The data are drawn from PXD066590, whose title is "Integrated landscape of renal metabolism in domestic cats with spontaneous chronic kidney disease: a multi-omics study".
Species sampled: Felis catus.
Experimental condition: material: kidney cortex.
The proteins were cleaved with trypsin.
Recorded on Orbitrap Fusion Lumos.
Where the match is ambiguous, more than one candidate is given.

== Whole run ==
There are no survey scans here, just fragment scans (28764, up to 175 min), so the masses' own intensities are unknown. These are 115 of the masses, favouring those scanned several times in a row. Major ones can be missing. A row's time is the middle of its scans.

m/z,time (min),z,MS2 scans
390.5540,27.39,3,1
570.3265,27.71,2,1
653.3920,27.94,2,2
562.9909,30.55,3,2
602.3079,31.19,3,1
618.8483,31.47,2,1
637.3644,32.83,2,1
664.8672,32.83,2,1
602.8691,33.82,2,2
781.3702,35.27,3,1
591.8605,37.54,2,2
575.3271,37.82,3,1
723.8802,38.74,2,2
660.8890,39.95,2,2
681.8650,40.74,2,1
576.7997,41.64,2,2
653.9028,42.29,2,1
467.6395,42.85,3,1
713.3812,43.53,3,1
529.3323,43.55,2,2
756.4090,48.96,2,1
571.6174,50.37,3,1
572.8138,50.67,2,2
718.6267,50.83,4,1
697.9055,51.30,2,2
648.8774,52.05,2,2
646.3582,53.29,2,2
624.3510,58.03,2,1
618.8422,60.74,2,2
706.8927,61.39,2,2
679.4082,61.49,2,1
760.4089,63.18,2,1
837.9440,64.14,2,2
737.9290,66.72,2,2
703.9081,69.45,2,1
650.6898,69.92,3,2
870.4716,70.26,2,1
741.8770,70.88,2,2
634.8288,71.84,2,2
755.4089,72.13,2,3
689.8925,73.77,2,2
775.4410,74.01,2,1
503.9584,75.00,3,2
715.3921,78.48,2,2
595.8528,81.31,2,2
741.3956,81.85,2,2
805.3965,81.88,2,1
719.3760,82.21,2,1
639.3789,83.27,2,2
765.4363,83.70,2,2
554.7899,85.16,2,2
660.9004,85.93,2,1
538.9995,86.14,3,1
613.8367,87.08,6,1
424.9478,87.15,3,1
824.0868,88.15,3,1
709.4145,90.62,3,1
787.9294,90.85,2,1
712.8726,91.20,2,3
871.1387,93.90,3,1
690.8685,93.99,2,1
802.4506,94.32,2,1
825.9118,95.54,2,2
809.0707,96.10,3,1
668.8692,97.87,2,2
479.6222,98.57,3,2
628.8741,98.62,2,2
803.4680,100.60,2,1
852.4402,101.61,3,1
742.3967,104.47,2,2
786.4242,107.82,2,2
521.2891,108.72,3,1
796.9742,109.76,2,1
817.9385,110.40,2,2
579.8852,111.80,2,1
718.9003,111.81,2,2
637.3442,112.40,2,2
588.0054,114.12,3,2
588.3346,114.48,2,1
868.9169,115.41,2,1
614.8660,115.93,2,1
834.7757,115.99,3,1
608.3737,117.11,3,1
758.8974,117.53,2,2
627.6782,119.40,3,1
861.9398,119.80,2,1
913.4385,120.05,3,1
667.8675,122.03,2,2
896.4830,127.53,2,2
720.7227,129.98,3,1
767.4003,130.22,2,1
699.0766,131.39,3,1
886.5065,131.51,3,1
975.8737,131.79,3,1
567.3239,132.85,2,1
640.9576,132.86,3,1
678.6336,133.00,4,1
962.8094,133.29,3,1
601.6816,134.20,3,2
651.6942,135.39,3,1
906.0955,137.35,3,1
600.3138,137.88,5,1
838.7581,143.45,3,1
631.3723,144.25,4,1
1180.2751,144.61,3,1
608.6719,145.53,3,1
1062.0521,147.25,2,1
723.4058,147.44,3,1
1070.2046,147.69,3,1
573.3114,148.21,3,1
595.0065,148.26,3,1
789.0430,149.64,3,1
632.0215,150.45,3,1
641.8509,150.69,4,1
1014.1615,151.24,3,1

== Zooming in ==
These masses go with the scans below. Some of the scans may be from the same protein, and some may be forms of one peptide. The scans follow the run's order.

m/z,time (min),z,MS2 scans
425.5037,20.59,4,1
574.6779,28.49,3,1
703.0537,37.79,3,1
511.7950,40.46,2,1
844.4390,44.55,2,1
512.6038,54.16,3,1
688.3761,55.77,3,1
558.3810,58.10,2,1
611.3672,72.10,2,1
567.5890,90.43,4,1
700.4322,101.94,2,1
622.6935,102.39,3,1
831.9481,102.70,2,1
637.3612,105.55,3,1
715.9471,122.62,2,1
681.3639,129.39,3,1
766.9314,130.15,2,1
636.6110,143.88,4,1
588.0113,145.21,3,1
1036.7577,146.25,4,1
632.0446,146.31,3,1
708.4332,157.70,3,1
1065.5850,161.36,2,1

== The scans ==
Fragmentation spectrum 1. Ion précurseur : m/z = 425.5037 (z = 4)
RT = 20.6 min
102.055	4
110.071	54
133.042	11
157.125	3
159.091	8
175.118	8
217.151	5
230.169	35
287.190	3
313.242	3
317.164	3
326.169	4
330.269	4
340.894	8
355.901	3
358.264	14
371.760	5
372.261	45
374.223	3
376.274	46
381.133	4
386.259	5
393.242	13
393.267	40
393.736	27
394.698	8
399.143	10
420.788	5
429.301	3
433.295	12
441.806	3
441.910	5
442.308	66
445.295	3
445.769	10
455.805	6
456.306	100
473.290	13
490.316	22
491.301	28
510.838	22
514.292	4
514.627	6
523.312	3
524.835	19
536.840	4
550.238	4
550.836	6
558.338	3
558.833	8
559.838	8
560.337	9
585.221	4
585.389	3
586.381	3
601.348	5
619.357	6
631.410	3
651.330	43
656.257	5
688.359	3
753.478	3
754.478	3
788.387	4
Leading candidate: (+229.16)-GVK(+229.16)PAHC(+57.02)DK(+229.16)
Probability: 0.99
From: Ketimine reductase mu-crystallin (CRYM, A0ABI7YTM2)
Ions assigned:
- y1, 376.274
- y2, 491.301
- y3, 651.330
- y3^2, 326.169
- y4, 788.387
- y4^2, 394.698
- b1, 287.190
- b2, 386.259
- b3^2, 372.261
- b4^2, 420.788
- b5^2, 456.306
- b6^2, 524.835
- b8^3, 441.910
- y2-H2O, 473.290
- y3-H2O^2, 317.164
- a2, 358.264
- H immonium, 110.071
- C(cam) immonium, 133.042
- whole tag, 230.169

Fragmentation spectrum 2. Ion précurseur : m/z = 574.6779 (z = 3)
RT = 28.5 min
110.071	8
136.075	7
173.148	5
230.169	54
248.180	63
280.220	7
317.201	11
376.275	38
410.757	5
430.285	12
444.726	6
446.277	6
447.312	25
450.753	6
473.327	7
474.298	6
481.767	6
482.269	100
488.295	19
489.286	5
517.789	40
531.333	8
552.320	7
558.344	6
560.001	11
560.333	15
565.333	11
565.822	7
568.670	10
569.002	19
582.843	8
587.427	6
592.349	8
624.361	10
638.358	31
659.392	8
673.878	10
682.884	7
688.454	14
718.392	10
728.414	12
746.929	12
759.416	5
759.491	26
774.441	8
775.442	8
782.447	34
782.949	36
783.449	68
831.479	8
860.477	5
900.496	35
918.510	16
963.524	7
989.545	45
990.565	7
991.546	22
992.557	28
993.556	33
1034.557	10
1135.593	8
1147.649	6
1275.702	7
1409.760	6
Leading candidate: (+229.16)-K(+229.16)TC(+57.02)DALQAK(+229.16)
Probability: 0.99
From: proton-translocating NAD(P)(+) transhydrogenase (NNT, A0ABI7ZK95)
Ions assigned:
- y1, 376.275
- y2, 447.312
- y4, 688.454
- y5, 759.491
- y8, 1135.593
- b1, 587.427
- b4, 963.524
- b4^2, 482.269
- b5^2, 517.789
- b6, 1147.649
- b7, 1275.702
- b7^2, 638.358
- b8^2, 673.878
- y2-NH3, 430.285
- y3-NH3, 558.344
- b3-NH3, 831.479
- b6-NH3^2, 565.822
- prec-H2O^3, 568.670
- prec-NH3^3, 569.002
- whole tag, 230.169

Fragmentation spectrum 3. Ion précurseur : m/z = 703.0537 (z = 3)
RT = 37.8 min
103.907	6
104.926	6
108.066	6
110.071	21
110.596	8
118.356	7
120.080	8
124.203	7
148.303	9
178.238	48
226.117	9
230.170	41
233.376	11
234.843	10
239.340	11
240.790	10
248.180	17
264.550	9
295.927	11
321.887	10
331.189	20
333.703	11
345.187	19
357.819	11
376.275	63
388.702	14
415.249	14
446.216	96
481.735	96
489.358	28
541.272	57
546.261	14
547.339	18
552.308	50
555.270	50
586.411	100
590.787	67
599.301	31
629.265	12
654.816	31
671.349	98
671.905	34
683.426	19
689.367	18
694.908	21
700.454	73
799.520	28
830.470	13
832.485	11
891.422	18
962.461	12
Leading candidate: (+229.16)-GQHHSDAFAQVNPLK(+229.16)
Probability: 0.99
From: glutathione transferase (A0ABI7ZEY2)
Ions assigned:
- y1, 376.275
- y2, 489.358
- y3, 586.411
- y4, 700.454
- y5, 799.520
- b2, 415.249
- b3, 552.308
- b4, 689.367
- b4^2, 345.187
- b5^2, 388.702
- b6, 891.422
- b6^2, 446.216
- b7, 962.461
- b7^2, 481.735
- b8^2, 555.270
- b9^2, 590.787
- b10^2, 654.816
- y4-NH3, 683.426
- b4-H2O, 671.349
- b8-H2O^2, 546.261
- H immonium, 110.071
- F immonium, 120.080
- whole tag, 230.170

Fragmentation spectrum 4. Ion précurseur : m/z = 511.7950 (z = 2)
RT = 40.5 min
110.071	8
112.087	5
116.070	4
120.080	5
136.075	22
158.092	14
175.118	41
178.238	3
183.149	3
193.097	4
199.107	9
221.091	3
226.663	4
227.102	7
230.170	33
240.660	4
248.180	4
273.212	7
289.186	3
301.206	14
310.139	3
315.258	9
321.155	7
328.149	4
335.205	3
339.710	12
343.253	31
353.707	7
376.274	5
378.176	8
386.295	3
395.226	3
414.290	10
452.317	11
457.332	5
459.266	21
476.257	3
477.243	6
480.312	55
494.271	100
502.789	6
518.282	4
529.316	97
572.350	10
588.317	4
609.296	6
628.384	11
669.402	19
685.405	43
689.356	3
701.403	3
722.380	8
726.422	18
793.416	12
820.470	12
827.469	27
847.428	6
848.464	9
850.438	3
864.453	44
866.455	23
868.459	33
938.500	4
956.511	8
Leading candidate: (+229.16)-AIDVGYR
Probability: 0.99
From: NADP-dependent oxidoreductase domain-containing protein (AKR1C3, A0ABI7XTY8)
Ions assigned:
- y1, 175.118
- y4, 494.271
- y5, 609.296
- y6, 722.380
- b1, 301.206
- b2, 414.290
- b3, 529.316
- b4, 628.384
- b5, 685.405
- b6, 848.464
- y1-NH3, 158.092
- y2-NH3, 321.155
- y3-NH3, 378.176
- y4-H2O, 476.257
- y4-NH3, 477.243
- a1, 273.212
- a2, 386.295
- a6, 820.470
- prec-H2O^2, 502.789
- int(GY-CO), 193.097
- int(GY), 221.091
- R-NH3 immonium, 112.087
- Y immonium, 136.075
- whole tag, 230.170

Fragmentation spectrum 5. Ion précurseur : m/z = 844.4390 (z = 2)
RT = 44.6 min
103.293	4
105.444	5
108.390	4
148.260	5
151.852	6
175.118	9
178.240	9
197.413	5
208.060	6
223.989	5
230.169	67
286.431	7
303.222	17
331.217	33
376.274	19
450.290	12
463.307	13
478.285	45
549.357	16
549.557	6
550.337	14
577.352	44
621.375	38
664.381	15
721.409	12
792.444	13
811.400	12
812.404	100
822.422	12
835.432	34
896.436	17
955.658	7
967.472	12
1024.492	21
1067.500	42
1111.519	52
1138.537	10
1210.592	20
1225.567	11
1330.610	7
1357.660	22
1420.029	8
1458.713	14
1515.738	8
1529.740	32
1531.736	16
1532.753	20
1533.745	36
Leading candidate: (+229.16)-TFVSGAC(+57.02)DASSK(+229.16)
Probability: 0.99
From: G protein subunit beta 4 (GNB4, A0ABI7Z5G8)
Ions assigned:
- y1, 376.274
- y2, 463.307
- y3, 550.337
- y4, 621.375
- y6, 896.436
- y7, 967.472
- y8, 1024.492
- y9, 1111.519
- y10, 1210.592
- y11, 1357.660
- b1, 331.217
- b2, 478.285
- b3, 577.352
- b4, 664.381
- b5, 721.409
- b6, 792.444
- b8, 1067.500
- b9, 1138.537
- b10, 1225.567
- a1, 303.222
- a2, 450.290
- a3, 549.357
- prec-H2O^2, 835.432
- whole tag, 230.169

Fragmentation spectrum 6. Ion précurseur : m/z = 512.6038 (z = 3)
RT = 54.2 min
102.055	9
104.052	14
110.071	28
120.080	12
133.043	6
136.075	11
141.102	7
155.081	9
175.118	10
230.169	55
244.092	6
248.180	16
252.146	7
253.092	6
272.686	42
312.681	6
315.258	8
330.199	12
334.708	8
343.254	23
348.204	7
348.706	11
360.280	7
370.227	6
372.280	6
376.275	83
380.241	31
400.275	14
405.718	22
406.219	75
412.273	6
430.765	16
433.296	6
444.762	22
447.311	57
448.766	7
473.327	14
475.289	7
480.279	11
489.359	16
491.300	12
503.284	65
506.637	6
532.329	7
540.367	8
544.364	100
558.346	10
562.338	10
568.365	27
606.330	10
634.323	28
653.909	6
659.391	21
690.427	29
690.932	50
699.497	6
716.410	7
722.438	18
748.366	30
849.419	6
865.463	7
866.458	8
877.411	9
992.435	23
Leading candidate: (+229.16)-IC(+57.02)MNEDPAK(+229.16)
Probability: 0.99
From: Scaffold protein ILK (ILK, A0ABI7Z7G9)
Ions assigned:
- y1, 376.275
- y2, 447.311
- y3, 544.364
- y3^2, 272.686
- y4, 659.391
- y4^2, 330.199
- b1, 343.254
- b2, 503.284
- b3, 634.323
- b4, 748.366
- b5, 877.411
- b6, 992.435
- a1, 315.258
- a2, 475.289
- a3, 606.330
- a5, 849.419
- int(NE), 244.092
- E immonium, 102.055
- M immonium, 104.052
- C(cam) immonium, 133.043
- whole tag, 230.169

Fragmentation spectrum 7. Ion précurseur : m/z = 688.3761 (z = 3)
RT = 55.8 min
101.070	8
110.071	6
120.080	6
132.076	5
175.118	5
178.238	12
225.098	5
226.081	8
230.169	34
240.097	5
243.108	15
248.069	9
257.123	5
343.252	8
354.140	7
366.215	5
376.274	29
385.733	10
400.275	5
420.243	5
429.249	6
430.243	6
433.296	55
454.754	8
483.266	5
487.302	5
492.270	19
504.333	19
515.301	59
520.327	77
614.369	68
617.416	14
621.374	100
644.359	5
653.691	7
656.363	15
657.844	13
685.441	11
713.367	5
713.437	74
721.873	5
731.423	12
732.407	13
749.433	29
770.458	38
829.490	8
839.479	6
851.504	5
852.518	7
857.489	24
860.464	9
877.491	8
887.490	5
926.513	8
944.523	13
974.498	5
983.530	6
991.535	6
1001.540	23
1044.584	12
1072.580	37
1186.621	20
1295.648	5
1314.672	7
Leading candidate: (+229.16)-IGDVVGSSGANQQTSGK(+229.16)
Probability: 0.99
From: Phospholipase A2 activating protein (PLAA, A0ABI7YV21)
Ions assigned:
- y1, 376.274
- y2, 433.296
- y3, 520.327
- y4, 621.374
- y5, 749.433
- y6, 877.491
- y7, 991.535
- b1, 343.252
- b2, 400.275
- b3, 515.301
- b4, 614.369
- b5, 713.437
- b6, 770.458
- b7, 857.489
- b8, 944.523
- b9, 1001.540
- b10, 1072.580
- b11, 1186.621
- b12, 1314.672
- y5-H2O, 731.423
- y5-NH3, 732.407
- y5-H2O^2, 366.215
- y6-NH3, 860.464
- y6-H2O^2, 430.243
- y7-NH3, 974.498
- b7-H2O, 839.479
- b8-H2O, 926.513
- b9-H2O, 983.530
- a3, 487.302
- a5, 685.441
- a7, 829.490
- a10, 1044.584
- int(NQ), 243.108
- int(QQ), 257.123
- Q immonium, 101.070
- whole tag, 230.169

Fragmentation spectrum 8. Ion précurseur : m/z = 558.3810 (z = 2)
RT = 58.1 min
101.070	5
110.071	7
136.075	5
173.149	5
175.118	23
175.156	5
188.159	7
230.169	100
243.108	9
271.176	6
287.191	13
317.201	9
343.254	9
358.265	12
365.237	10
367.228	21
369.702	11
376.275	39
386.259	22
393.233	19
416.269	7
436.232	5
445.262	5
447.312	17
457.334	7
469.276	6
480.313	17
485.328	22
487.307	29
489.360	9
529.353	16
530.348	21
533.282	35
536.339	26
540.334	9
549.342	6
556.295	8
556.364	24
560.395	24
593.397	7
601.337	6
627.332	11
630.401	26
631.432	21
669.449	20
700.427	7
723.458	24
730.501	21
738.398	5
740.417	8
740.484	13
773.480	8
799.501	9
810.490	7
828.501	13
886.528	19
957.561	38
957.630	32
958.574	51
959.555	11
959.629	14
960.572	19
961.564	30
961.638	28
Leading candidate: (+229.16)-GVVALAK(+229.16)
Probability: 0.90
From: NADP-dependent oxidoreductase domain-containing protein (AKR1C3, A0ABI7XTY8)
Ions assigned:
- y1, 376.275
- y2, 447.312
- y3, 560.395
- y4, 631.432
- y5, 730.501
- b1, 287.191
- b2, 386.259
- b3, 485.328
- b4, 556.364
- b5, 669.449
- b6, 740.484
- a2, 358.265
- a3, 457.334
- whole tag, 230.169

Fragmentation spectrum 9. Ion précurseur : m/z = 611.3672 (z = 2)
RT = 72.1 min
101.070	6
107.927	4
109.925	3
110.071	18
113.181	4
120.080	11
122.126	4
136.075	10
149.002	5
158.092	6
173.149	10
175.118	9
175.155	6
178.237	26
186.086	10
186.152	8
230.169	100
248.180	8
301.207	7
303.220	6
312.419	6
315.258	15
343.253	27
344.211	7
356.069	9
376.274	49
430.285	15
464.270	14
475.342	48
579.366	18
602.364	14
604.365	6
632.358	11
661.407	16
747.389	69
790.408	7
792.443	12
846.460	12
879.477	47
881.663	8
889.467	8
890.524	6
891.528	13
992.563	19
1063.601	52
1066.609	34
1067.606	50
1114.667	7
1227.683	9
Leading candidate: (+229.16)-ISMADVK(+229.16)
Probability: 0.99
From: Scaffold protein ILK (ILK, A0ABI7Z7G9)
Ions assigned:
- y1, 376.274
- y2, 475.342
- y4, 661.407
- y5, 792.443
- y6, 879.477
- b1, 343.253
- b2, 430.285
- b4, 632.358
- b5, 747.389
- b6, 846.460
- a1, 315.258
- a4, 604.365
- prec-H2O^2, 602.364
- whole tag, 230.169

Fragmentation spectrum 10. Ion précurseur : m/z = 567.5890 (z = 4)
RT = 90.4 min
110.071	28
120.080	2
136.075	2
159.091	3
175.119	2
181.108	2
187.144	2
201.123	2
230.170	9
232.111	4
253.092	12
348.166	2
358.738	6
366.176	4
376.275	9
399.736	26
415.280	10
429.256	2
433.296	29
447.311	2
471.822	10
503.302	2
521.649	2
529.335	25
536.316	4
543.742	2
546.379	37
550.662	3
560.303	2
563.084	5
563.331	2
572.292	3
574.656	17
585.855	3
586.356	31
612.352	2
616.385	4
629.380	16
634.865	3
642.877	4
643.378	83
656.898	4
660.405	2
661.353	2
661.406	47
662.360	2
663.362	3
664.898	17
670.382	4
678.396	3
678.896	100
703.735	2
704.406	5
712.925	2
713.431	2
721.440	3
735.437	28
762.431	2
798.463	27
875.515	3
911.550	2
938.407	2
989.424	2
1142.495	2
Leading candidate: (+229.16)-K(+229.16)ELLDNNAIHDLGK(+229.16)
Probability: 0.99
From: Protein HTATIP2 (HTATIP2, A0ABI7Z7N9)
Ions assigned:
- y1, 376.275
- y2, 433.296
- y3, 546.379
- y4, 661.406
- y5, 798.463
- y5^2, 399.736
- y6, 911.550
- b2^2, 358.738
- b3^2, 415.280
- b4^2, 471.822
- b5^2, 529.335
- b6^2, 586.356
- b7^2, 643.378
- b8^2, 678.896
- b9^2, 735.437
- b10^3, 536.316
- b11^3, 574.656
- b12^3, 612.352
- b7-NH3^2, 634.865
- b8-NH3^2, 670.382
- prec-H2O^4, 563.084
- prec-NH3^4, 563.331
- int(HD), 253.092
- int(IHD), 366.176
- H immonium, 110.071
- whole tag, 230.170

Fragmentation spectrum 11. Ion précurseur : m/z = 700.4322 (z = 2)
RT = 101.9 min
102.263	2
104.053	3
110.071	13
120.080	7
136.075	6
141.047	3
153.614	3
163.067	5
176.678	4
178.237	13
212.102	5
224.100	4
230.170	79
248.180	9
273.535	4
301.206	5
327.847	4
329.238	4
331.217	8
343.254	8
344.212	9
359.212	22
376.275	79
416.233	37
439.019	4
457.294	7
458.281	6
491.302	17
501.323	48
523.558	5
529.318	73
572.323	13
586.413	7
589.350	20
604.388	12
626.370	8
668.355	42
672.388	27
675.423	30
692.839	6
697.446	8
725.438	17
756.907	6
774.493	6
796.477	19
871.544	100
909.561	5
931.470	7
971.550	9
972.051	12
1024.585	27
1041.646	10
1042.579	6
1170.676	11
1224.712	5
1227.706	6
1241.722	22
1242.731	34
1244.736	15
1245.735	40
Leading candidate: (+229.16)-EGLPVALDK(+229.16)
Probability: 0.99
From: RNA transcription, translation and transport factor protein (RTRAF, A0ABI7WF16)
Ions assigned:
- y1, 376.275
- y2, 491.302
- y3, 604.388
- y4, 675.423
- y5, 774.493
- y6, 871.544
- y8, 1041.646
- b1, 359.212
- b2, 416.233
- b3, 529.318
- b4, 626.370
- b5, 725.438
- b6, 796.477
- b7, 909.561
- b8, 1024.585
- a1, 331.217
- a3, 501.323
- a5, 697.446
- whole tag, 230.170

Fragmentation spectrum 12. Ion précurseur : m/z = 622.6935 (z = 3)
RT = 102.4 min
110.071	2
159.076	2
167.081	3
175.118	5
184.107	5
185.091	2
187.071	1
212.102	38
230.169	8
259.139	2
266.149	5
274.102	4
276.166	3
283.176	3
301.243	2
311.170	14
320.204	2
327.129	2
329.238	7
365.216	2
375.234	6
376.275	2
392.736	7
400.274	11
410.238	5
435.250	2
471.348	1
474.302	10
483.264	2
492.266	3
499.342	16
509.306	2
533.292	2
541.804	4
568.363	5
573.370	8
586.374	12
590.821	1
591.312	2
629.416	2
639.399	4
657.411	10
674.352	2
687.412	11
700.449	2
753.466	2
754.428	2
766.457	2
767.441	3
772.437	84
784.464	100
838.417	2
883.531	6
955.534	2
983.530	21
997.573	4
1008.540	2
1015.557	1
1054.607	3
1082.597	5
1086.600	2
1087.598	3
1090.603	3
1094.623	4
Leading candidate: (+229.16)-VAVSADPNVPNVVVTR
Probability: 0.99
From: Rho GDP-dissociation inhibitor 1 (ARHGDIA, A0ABI7YR66)
Ions assigned:
- y1, 175.118
- y2, 276.166
- y3, 375.234
- y4, 474.302
- y5, 573.370
- y6, 687.412
- y7, 784.464
- y7^2, 392.736
- y8, 883.531
- y9, 997.573
- y10, 1094.623
- b1, 329.238
- b2, 400.274
- b3, 499.342
- b4, 586.374
- b5, 657.411
- b6, 772.437
- b8, 983.530
- b9, 1082.597
- y2-NH3, 259.139
- y7-H2O, 766.457
- y7-NH3, 767.441
- b4-H2O, 568.363
- b5-H2O, 639.399
- b6-H2O, 754.428
- a1, 301.243
- a3, 471.348
- a5, 629.416
- a8, 955.534
- a9, 1054.607
- int(SA), 159.076
- int(PN-CO), 184.107
- int(AD), 187.071
- int(PN), 212.102
- int(SAD), 274.102
- int(PNV), 311.170
- int(DPN), 327.129
- int(VPNV), 410.238
- int(PNVVV), 509.306
- whole tag, 230.169

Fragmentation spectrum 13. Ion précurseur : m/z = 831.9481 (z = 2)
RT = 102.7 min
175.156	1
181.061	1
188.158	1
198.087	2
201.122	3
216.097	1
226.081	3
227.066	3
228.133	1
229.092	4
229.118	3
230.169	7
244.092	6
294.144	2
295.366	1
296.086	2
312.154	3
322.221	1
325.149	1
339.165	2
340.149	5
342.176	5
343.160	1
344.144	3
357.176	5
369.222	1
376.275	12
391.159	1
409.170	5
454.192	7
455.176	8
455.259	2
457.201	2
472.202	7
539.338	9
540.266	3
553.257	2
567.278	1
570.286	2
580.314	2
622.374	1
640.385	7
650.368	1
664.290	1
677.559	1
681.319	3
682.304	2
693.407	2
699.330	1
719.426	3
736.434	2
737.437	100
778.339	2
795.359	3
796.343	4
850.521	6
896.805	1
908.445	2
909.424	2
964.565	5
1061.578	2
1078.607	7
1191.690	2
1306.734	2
Leading candidate: QDLDINNIPTYK(+229.16)
Probability: 0.99
From: Calbindin (CALB1, A0ABI7YN78)
Ions assigned:
- y1, 376.275
- y2, 539.338
- y3, 640.385
- y4, 737.437
- y5, 850.521
- y6, 964.565
- y7, 1078.607
- y8, 1191.690
- b2, 244.092
- b3, 357.176
- b4, 472.202
- b6, 699.330
- y3-H2O, 622.374
- y4-H2O, 719.426
- y7-NH3, 1061.578
- b2-H2O, 226.081
- b2-NH3, 227.066
- b3-H2O, 339.165
- b3-NH3, 340.149
- b4-H2O, 454.192
- b4-NH3, 455.176
- b5-H2O, 567.278
- b6-H2O, 681.319
- b6-NH3, 682.304
- b7-H2O, 795.359
- b7-NH3, 796.343
- b8-H2O, 908.445
- b8-NH3, 909.424
- a2, 216.097
- int(DL-CO), 201.122
- int(IN), 228.133
- int(NN), 229.092
- int(DL), 229.118
- int(INN), 342.176
- int(DIN), 343.160
- int(DLD), 344.144
- int(INNI), 455.259
- int(DINN), 457.201
- whole tag, 230.169

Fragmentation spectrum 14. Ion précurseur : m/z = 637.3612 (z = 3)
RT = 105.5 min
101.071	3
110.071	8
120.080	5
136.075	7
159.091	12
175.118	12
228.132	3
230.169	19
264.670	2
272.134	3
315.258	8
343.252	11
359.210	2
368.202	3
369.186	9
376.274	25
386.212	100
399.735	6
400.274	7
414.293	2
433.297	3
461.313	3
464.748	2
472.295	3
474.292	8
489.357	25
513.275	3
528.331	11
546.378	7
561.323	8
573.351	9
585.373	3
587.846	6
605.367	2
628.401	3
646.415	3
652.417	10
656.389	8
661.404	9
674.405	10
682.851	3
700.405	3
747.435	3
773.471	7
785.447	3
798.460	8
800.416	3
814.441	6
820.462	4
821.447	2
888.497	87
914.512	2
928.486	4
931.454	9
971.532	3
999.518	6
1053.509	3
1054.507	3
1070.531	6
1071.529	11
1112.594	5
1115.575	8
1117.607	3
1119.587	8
Against scan 10, the neutral mass is about 357.27 Da lighter. Recurring here: scan 10's y1, y2, y3, y4, y5 and y5^2.
Leading candidate: (+229.16)-ELLDNNAIHDLGK(+229.16)
Probability: 0.99
From: Protein HTATIP2 (HTATIP2, A0ABI7Z7N9)
Ions assigned:
- y1, 376.274
- y2, 433.297
- y3, 546.378
- y4, 661.404
- y5, 798.460
- y5^2, 399.735
- b1, 359.210
- b2, 472.295
- b3, 585.373
- b4, 700.405
- b5, 814.441
- b6, 928.486
- b7, 999.518
- b8, 1112.594
- b10^2, 682.851
- a7, 971.532
- H immonium, 110.071
- whole tag, 230.169

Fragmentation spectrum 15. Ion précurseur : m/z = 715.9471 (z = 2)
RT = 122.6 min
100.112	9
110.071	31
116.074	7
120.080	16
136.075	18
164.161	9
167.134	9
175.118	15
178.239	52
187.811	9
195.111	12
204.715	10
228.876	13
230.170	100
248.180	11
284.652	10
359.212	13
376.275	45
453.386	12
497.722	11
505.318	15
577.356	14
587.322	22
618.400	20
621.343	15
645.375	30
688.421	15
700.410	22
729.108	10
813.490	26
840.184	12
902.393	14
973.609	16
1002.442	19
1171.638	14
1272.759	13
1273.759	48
Leading candidate: (+229.16)-EVELILEK(+229.16)
Probability: 0.99
From: Lipocalin/cytosolic fatty-acid binding domain-containing protein (LOC100533977, A0ABI7Y2H1)
Ions assigned:
- y1, 376.275
- y2, 505.318
- y3, 618.400
- y6, 973.609
- b1, 359.212
- b3, 587.322
- b4, 700.410
- b5, 813.490
- whole tag, 230.170

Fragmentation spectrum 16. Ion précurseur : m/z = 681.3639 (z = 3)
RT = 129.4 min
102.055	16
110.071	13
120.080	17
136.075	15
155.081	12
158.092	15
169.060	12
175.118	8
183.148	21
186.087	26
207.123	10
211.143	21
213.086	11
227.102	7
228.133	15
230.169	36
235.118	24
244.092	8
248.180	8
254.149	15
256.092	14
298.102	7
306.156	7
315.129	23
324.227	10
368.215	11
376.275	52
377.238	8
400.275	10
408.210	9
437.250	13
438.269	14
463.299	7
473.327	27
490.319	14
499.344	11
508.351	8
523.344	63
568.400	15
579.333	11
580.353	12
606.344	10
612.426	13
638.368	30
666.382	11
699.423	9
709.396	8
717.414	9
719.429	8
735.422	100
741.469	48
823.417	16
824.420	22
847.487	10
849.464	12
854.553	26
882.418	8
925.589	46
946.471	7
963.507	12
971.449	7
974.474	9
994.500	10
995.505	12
Leading candidate: NAEPLINLDVNNPDFK(+229.16)
Probability: 0.99
From: RNA transcription, translation and transport factor protein (RTRAF, A0ABI7WF16)
Ions assigned:
- y1, 376.275
- y2, 523.344
- y3, 638.368
- y4, 735.422
- y4^2, 368.215
- y5, 849.464
- y6, 963.507
- b2, 186.087
- b3, 315.129
- y4-H2O, 717.414
- b2-NH3, 169.060
- b3-NH3, 298.102
- a2, 158.092
- int(PLI), 324.227
- int(PLIN), 438.269
- int(PLINLD), 666.382
- E immonium, 102.055
- F immonium, 120.080
- whole tag, 230.169

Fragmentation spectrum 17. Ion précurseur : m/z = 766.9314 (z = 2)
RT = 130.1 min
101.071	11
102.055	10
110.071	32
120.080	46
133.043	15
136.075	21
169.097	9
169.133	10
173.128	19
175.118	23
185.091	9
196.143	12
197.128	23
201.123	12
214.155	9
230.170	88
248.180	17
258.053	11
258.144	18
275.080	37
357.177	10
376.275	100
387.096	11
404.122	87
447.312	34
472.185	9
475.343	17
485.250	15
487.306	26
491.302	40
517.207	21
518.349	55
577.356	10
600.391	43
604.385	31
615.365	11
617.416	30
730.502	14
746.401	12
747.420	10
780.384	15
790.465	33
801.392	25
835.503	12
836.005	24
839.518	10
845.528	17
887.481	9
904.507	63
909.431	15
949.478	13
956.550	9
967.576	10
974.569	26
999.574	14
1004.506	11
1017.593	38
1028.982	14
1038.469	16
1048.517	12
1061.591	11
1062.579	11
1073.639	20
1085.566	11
Leading candidate: SLGMAVEDLVAAK(+229.16)
Probability: 0.99
From: Ketimine reductase mu-crystallin (CRYM, A0ABI7YTM2)
Ions assigned:
- y1, 376.275
- y2, 447.312
- y3, 518.349
- y4, 617.416
- y5, 730.502
- y6, 845.528
- y7, 974.569
- y8, 1073.639
- b2, 201.123
- b3, 258.144
- y4-NH3, 600.391
- a2, 173.128
- E immonium, 102.055
- whole tag, 230.170

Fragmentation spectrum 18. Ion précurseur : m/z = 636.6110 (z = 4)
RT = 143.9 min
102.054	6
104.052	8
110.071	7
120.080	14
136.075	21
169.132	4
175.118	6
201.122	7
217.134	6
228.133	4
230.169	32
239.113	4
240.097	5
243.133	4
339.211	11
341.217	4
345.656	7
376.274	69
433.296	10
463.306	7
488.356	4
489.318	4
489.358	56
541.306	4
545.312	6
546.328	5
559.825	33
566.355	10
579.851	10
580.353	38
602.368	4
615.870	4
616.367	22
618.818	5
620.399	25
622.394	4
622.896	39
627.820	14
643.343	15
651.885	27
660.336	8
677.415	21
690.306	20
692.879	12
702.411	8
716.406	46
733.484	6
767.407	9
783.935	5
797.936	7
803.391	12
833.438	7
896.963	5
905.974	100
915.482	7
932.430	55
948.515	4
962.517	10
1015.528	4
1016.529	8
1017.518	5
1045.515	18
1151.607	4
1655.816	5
Leading candidate: (+229.16)-TVDDTK(+229.16)LAEYTDLMLK(+229.16)
Probability: 0.99
From: Calbindin (CALB1, A0ABI7YN78)
Ions assigned:
- y1, 376.274
- y2, 489.358
- y3, 620.399
- y4, 733.484
- b3, 545.312
- b4, 660.336
- b6^2, 559.825
- b7^2, 616.367
- b8^2, 651.885
- b9^2, 716.406
- b10^2, 797.936
- b12^2, 905.974
- b13^2, 962.517
- b12-H2O^2, 896.963
- E immonium, 102.054
- M immonium, 104.052
- Y immonium, 136.075
- whole tag, 230.169

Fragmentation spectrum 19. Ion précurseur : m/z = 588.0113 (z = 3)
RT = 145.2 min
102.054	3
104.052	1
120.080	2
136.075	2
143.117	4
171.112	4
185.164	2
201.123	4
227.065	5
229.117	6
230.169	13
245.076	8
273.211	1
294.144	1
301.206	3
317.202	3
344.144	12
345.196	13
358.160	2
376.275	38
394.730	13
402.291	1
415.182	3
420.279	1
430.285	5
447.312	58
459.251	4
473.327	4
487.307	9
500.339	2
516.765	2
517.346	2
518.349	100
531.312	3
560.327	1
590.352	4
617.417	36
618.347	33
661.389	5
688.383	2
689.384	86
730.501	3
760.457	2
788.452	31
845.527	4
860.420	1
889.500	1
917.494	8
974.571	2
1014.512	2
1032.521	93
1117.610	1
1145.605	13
Relative to scan 17, the neutral mass is about 229.16 Da heavier. Recurring here: scan 17's y1, y2, y3, y4, y5, y6 and y7. Shifted by that mass: scan 17's b2 to 430.285, b3 to 487.307.
Leading candidate: (+229.16)-SLGMAVEDLVAAK(+229.16)
Probability: 0.99
From: Ketimine reductase mu-crystallin (CRYM, A0ABI7YTM2)
Ions assigned:
- y1, 376.275
- y2, 447.312
- y3, 518.349
- y4, 617.417
- y5, 730.501
- y6, 845.527
- y7, 974.571
- b1, 317.202
- b2, 430.285
- b3, 487.307
- b4, 618.347
- b5, 689.384
- b6, 788.452
- b7, 917.494
- b8, 1032.521
- b9, 1145.605
- y3-H2O, 500.339
- b8-H2O, 1014.512
- a2, 402.291
- a4, 590.352
- a5, 661.389
- a6, 760.457
- a7, 889.500
- a9, 1117.610
- int(LG-CO), 143.117
- int(LG), 171.112
- int(VE-CO), 201.123
- int(ED-H2O), 227.065
- int(VE), 229.117
- int(ED), 245.076
- int(VED), 344.144
- int(EDL), 358.160
- int(AVED), 415.182
- E immonium, 102.054
- M immonium, 104.052
- whole tag, 230.169

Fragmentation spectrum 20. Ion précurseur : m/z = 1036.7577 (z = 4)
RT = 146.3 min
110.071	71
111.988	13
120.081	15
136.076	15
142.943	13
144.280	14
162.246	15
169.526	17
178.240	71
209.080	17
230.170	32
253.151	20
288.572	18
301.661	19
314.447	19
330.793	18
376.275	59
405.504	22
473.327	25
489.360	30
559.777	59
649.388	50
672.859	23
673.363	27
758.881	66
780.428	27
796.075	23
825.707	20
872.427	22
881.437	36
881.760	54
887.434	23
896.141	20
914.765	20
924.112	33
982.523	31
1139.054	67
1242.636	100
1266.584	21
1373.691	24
Leading candidate: (+229.16)-C(+57.02)REEVQSLLGDGTSITWDHLDQMPYTTMC(+57.02)IK(+229.16) with an M+1 precursor
Probability: 0.90
From: Cytochrome P450 family 4 subfamily A member 11 (CYP4A11, A0ABI7ZPL5)
Ions assigned:
- y1, 376.275
- y2, 489.360
- y3, 649.388
- y4, 780.428
- y6, 982.523
- y8, 1242.636
- y9, 1373.691
- y21^3, 914.765
- b7^2, 559.777
- b9^2, 672.859
- b11^2, 758.881
- b14^2, 881.437
- b18^2, 1139.054
- b22^3, 924.112
- b14-H2O^2, 872.427
- H immonium, 110.071
- Y immonium, 136.076
- whole tag, 230.170
- b9^2 isotope, 673.363

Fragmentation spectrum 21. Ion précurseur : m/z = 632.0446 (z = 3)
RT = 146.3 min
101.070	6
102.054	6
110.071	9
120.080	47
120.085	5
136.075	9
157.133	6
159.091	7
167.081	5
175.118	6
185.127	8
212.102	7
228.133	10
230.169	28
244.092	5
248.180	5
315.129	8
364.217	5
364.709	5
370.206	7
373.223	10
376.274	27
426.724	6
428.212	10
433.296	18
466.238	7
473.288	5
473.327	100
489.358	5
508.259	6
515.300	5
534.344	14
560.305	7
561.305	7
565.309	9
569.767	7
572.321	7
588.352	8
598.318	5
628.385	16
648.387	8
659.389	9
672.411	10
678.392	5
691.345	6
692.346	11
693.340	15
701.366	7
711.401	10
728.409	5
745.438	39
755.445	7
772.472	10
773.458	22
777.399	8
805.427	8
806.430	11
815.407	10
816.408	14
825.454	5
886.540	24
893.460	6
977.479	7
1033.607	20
Leading candidate: INEAIVAVQAIIADPK(+229.16)
Probability: 0.99
From: RNA transcription, translation and transport factor protein (RTRAF, A0ABI7WF16)
Ions assigned:
- y1, 376.274
- y2, 473.327
- y3, 588.352
- y4, 659.389
- y5, 772.472
- b2, 228.133
- b4, 428.212
- b7, 711.401
- y5-NH3, 755.445
- int(NEA), 315.129
- int(AVQA), 370.206
- Q immonium, 101.070
- E immonium, 102.054
- whole tag, 230.169

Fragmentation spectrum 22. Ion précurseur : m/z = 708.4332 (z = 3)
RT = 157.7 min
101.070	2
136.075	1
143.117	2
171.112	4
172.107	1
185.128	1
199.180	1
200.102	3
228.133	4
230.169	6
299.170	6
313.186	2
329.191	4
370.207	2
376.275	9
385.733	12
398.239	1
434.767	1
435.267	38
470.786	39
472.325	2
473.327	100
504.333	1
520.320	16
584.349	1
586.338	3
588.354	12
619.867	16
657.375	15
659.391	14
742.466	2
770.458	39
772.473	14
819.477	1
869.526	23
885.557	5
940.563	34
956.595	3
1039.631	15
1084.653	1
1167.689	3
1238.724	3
Relative to scan 21, this peptide measures about 229.17 Da heavier. Shared peaks include scan 21's y1, y2, y3, y4 and y5. Moved by the same mass: scan 21's b4 to 657.375, b7 to 940.563.
Leading candidate: (+229.16)-INEAIVAVQAIIADPK(+229.16)
Probability: 0.99
From: RNA transcription, translation and transport factor protein (RTRAF, A0ABI7WF16)
Ions assigned:
- y1, 376.275
- y2, 473.327
- y3, 588.354
- y4, 659.391
- y5, 772.473
- y6, 885.557
- y7, 956.595
- y8, 1084.653
- b3, 586.338
- b4, 657.375
- b5, 770.458
- b6, 869.526
- b7, 940.563
- b8, 1039.631
- b9, 1167.689
- b10, 1238.724
- y6-NH3^2, 434.767
- a5, 742.466
- int(VA-CO), 143.117
- int(VA), 171.112
- int(QA-CO), 172.107
- int(AI), 185.128
- int(QA), 200.102
- int(VQ), 228.133
- int(AVQ), 299.170
- int(QAI), 313.186
- int(AVQA), 370.207
- int(VAVQ), 398.239
- Q immonium, 101.070
- whole tag, 230.169

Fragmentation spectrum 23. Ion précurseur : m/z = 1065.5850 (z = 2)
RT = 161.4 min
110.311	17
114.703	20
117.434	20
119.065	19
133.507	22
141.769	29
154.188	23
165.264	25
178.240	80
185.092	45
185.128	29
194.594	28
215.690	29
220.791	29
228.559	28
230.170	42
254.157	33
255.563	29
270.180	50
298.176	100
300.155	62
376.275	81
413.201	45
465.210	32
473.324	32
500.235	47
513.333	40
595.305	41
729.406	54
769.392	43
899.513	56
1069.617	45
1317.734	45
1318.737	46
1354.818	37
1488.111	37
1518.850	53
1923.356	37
Leading candidate: (+42.01)-AALDSLSLFTGLGLSEHK(+229.16)
Probability: 0.99
From: glutamine--tRNA ligase (QARS1, A0ABI8ASW9)
Ions assigned:
- y1, 376.275
- y2, 513.333
- y4, 729.406
- y6, 899.513
- y8, 1069.617
- y10, 1317.734
- b2, 185.092
- b3, 298.176
- b4, 413.201
- b5, 500.235
- b6-H2O, 595.305
- a3, 270.180
- int(AL), 185.128
- int(ALD), 300.155
- whole tag, 230.170
- y10 isotope, 1318.737

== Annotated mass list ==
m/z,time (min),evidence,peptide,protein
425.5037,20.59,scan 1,(+229.16)-GVK(+229.16)PAHC(+57.02)DK(+229.16),CRYM
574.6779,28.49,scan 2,(+229.16)-K(+229.16)TC(+57.02)DALQAK(+229.16),NNT
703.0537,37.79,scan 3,(+229.16)-GQHHSDAFAQVNPLK(+229.16),glutathione transferase (A0ABI7ZEY2)
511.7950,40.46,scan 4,(+229.16)-AIDVGYR,AKR1C3
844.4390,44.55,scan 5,(+229.16)-TFVSGAC(+57.02)DASSK(+229.16),GNB4
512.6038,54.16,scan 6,(+229.16)-IC(+57.02)MNEDPAK(+229.16),ILK
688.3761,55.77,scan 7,(+229.16)-IGDVVGSSGANQQTSGK(+229.16),PLAA
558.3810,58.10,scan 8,(+229.16)-GVVALAK(+229.16),AKR1C3
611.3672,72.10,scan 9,(+229.16)-ISMADVK(+229.16),ILK
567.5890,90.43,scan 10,(+229.16)-K(+229.16)ELLDNNAIHDLGK(+229.16),HTATIP2
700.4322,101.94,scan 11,(+229.16)-EGLPVALDK(+229.16),RTRAF
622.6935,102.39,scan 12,(+229.16)-VAVSADPNVPNVVVTR,ARHGDIA
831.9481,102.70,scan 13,QDLDINNIPTYK(+229.16),CALB1
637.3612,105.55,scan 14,(+229.16)-ELLDNNAIHDLGK(+229.16),HTATIP2
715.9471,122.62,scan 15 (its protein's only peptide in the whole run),(+229.16)-EVELILEK(+229.16),Lipocalin/cytosolic fatty-acid binding domain-containing protein (A0ABI7Y2H1) (rests on one peptide)
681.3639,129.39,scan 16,NAEPLINLDVNNPDFK(+229.16),RTRAF
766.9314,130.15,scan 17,SLGMAVEDLVAAK(+229.16),CRYM
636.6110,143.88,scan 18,(+229.16)-TVDDTK(+229.16)LAEYTDLMLK(+229.16),CALB1
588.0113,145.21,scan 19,(+229.16)-SLGMAVEDLVAAK(+229.16),CRYM
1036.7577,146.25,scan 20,(+229.16)-C(+57.02)REEVQSLLGDGTSITWDHLDQMPYTTMC(+57.02)IK(+229.16) with an M+1 precursor,CYP4A11
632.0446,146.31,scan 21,INEAIVAVQAIIADPK(+229.16),RTRAF
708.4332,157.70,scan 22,(+229.16)-INEAIVAVQAIIADPK(+229.16),RTRAF
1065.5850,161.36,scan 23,(+42.01)-AALDSLSLFTGLGLSEHK(+229.16),QARS1

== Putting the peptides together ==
- Scans 1, 17 and 19: 2 peptides of Ketimine reductase mu-crystallin (CRYM, A0ABI7YTM2). These scans cover residues 278-286 and 292-304 of its 314 residues.
- Scans 4 and 8: 2 peptides of NADP-dependent oxidoreductase domain-containing protein (AKR1C3, A0ABI7XTY8). These scans cover residues 148-154 and 371-377 of its 430 residues.
- Scans 6 and 9: 2 peptides of Scaffold protein ILK (ILK, A0ABI7Z7G9). These scans cover residues 303-309 and 395-403 of its 420 residues.
- Scans 10 and 14: 2 peptides of Protein HTATIP2 (HTATIP2, A0ABI7Z7N9). These scans cover residues 272-285 of its 292 residues.
- Scans 11, 16, 21 and 22: 3 peptides of RNA transcription, translation and transport factor protein (RTRAF, A0ABI7WF16). These scans cover residues 110-125, 171-179 and 213-228 of its 238 residues.
- Scans 13 and 18: 2 peptides of Calbindin (CALB1, A0ABI7YN78). These scans cover residues 137-152 and 224-235 of its 261 residues.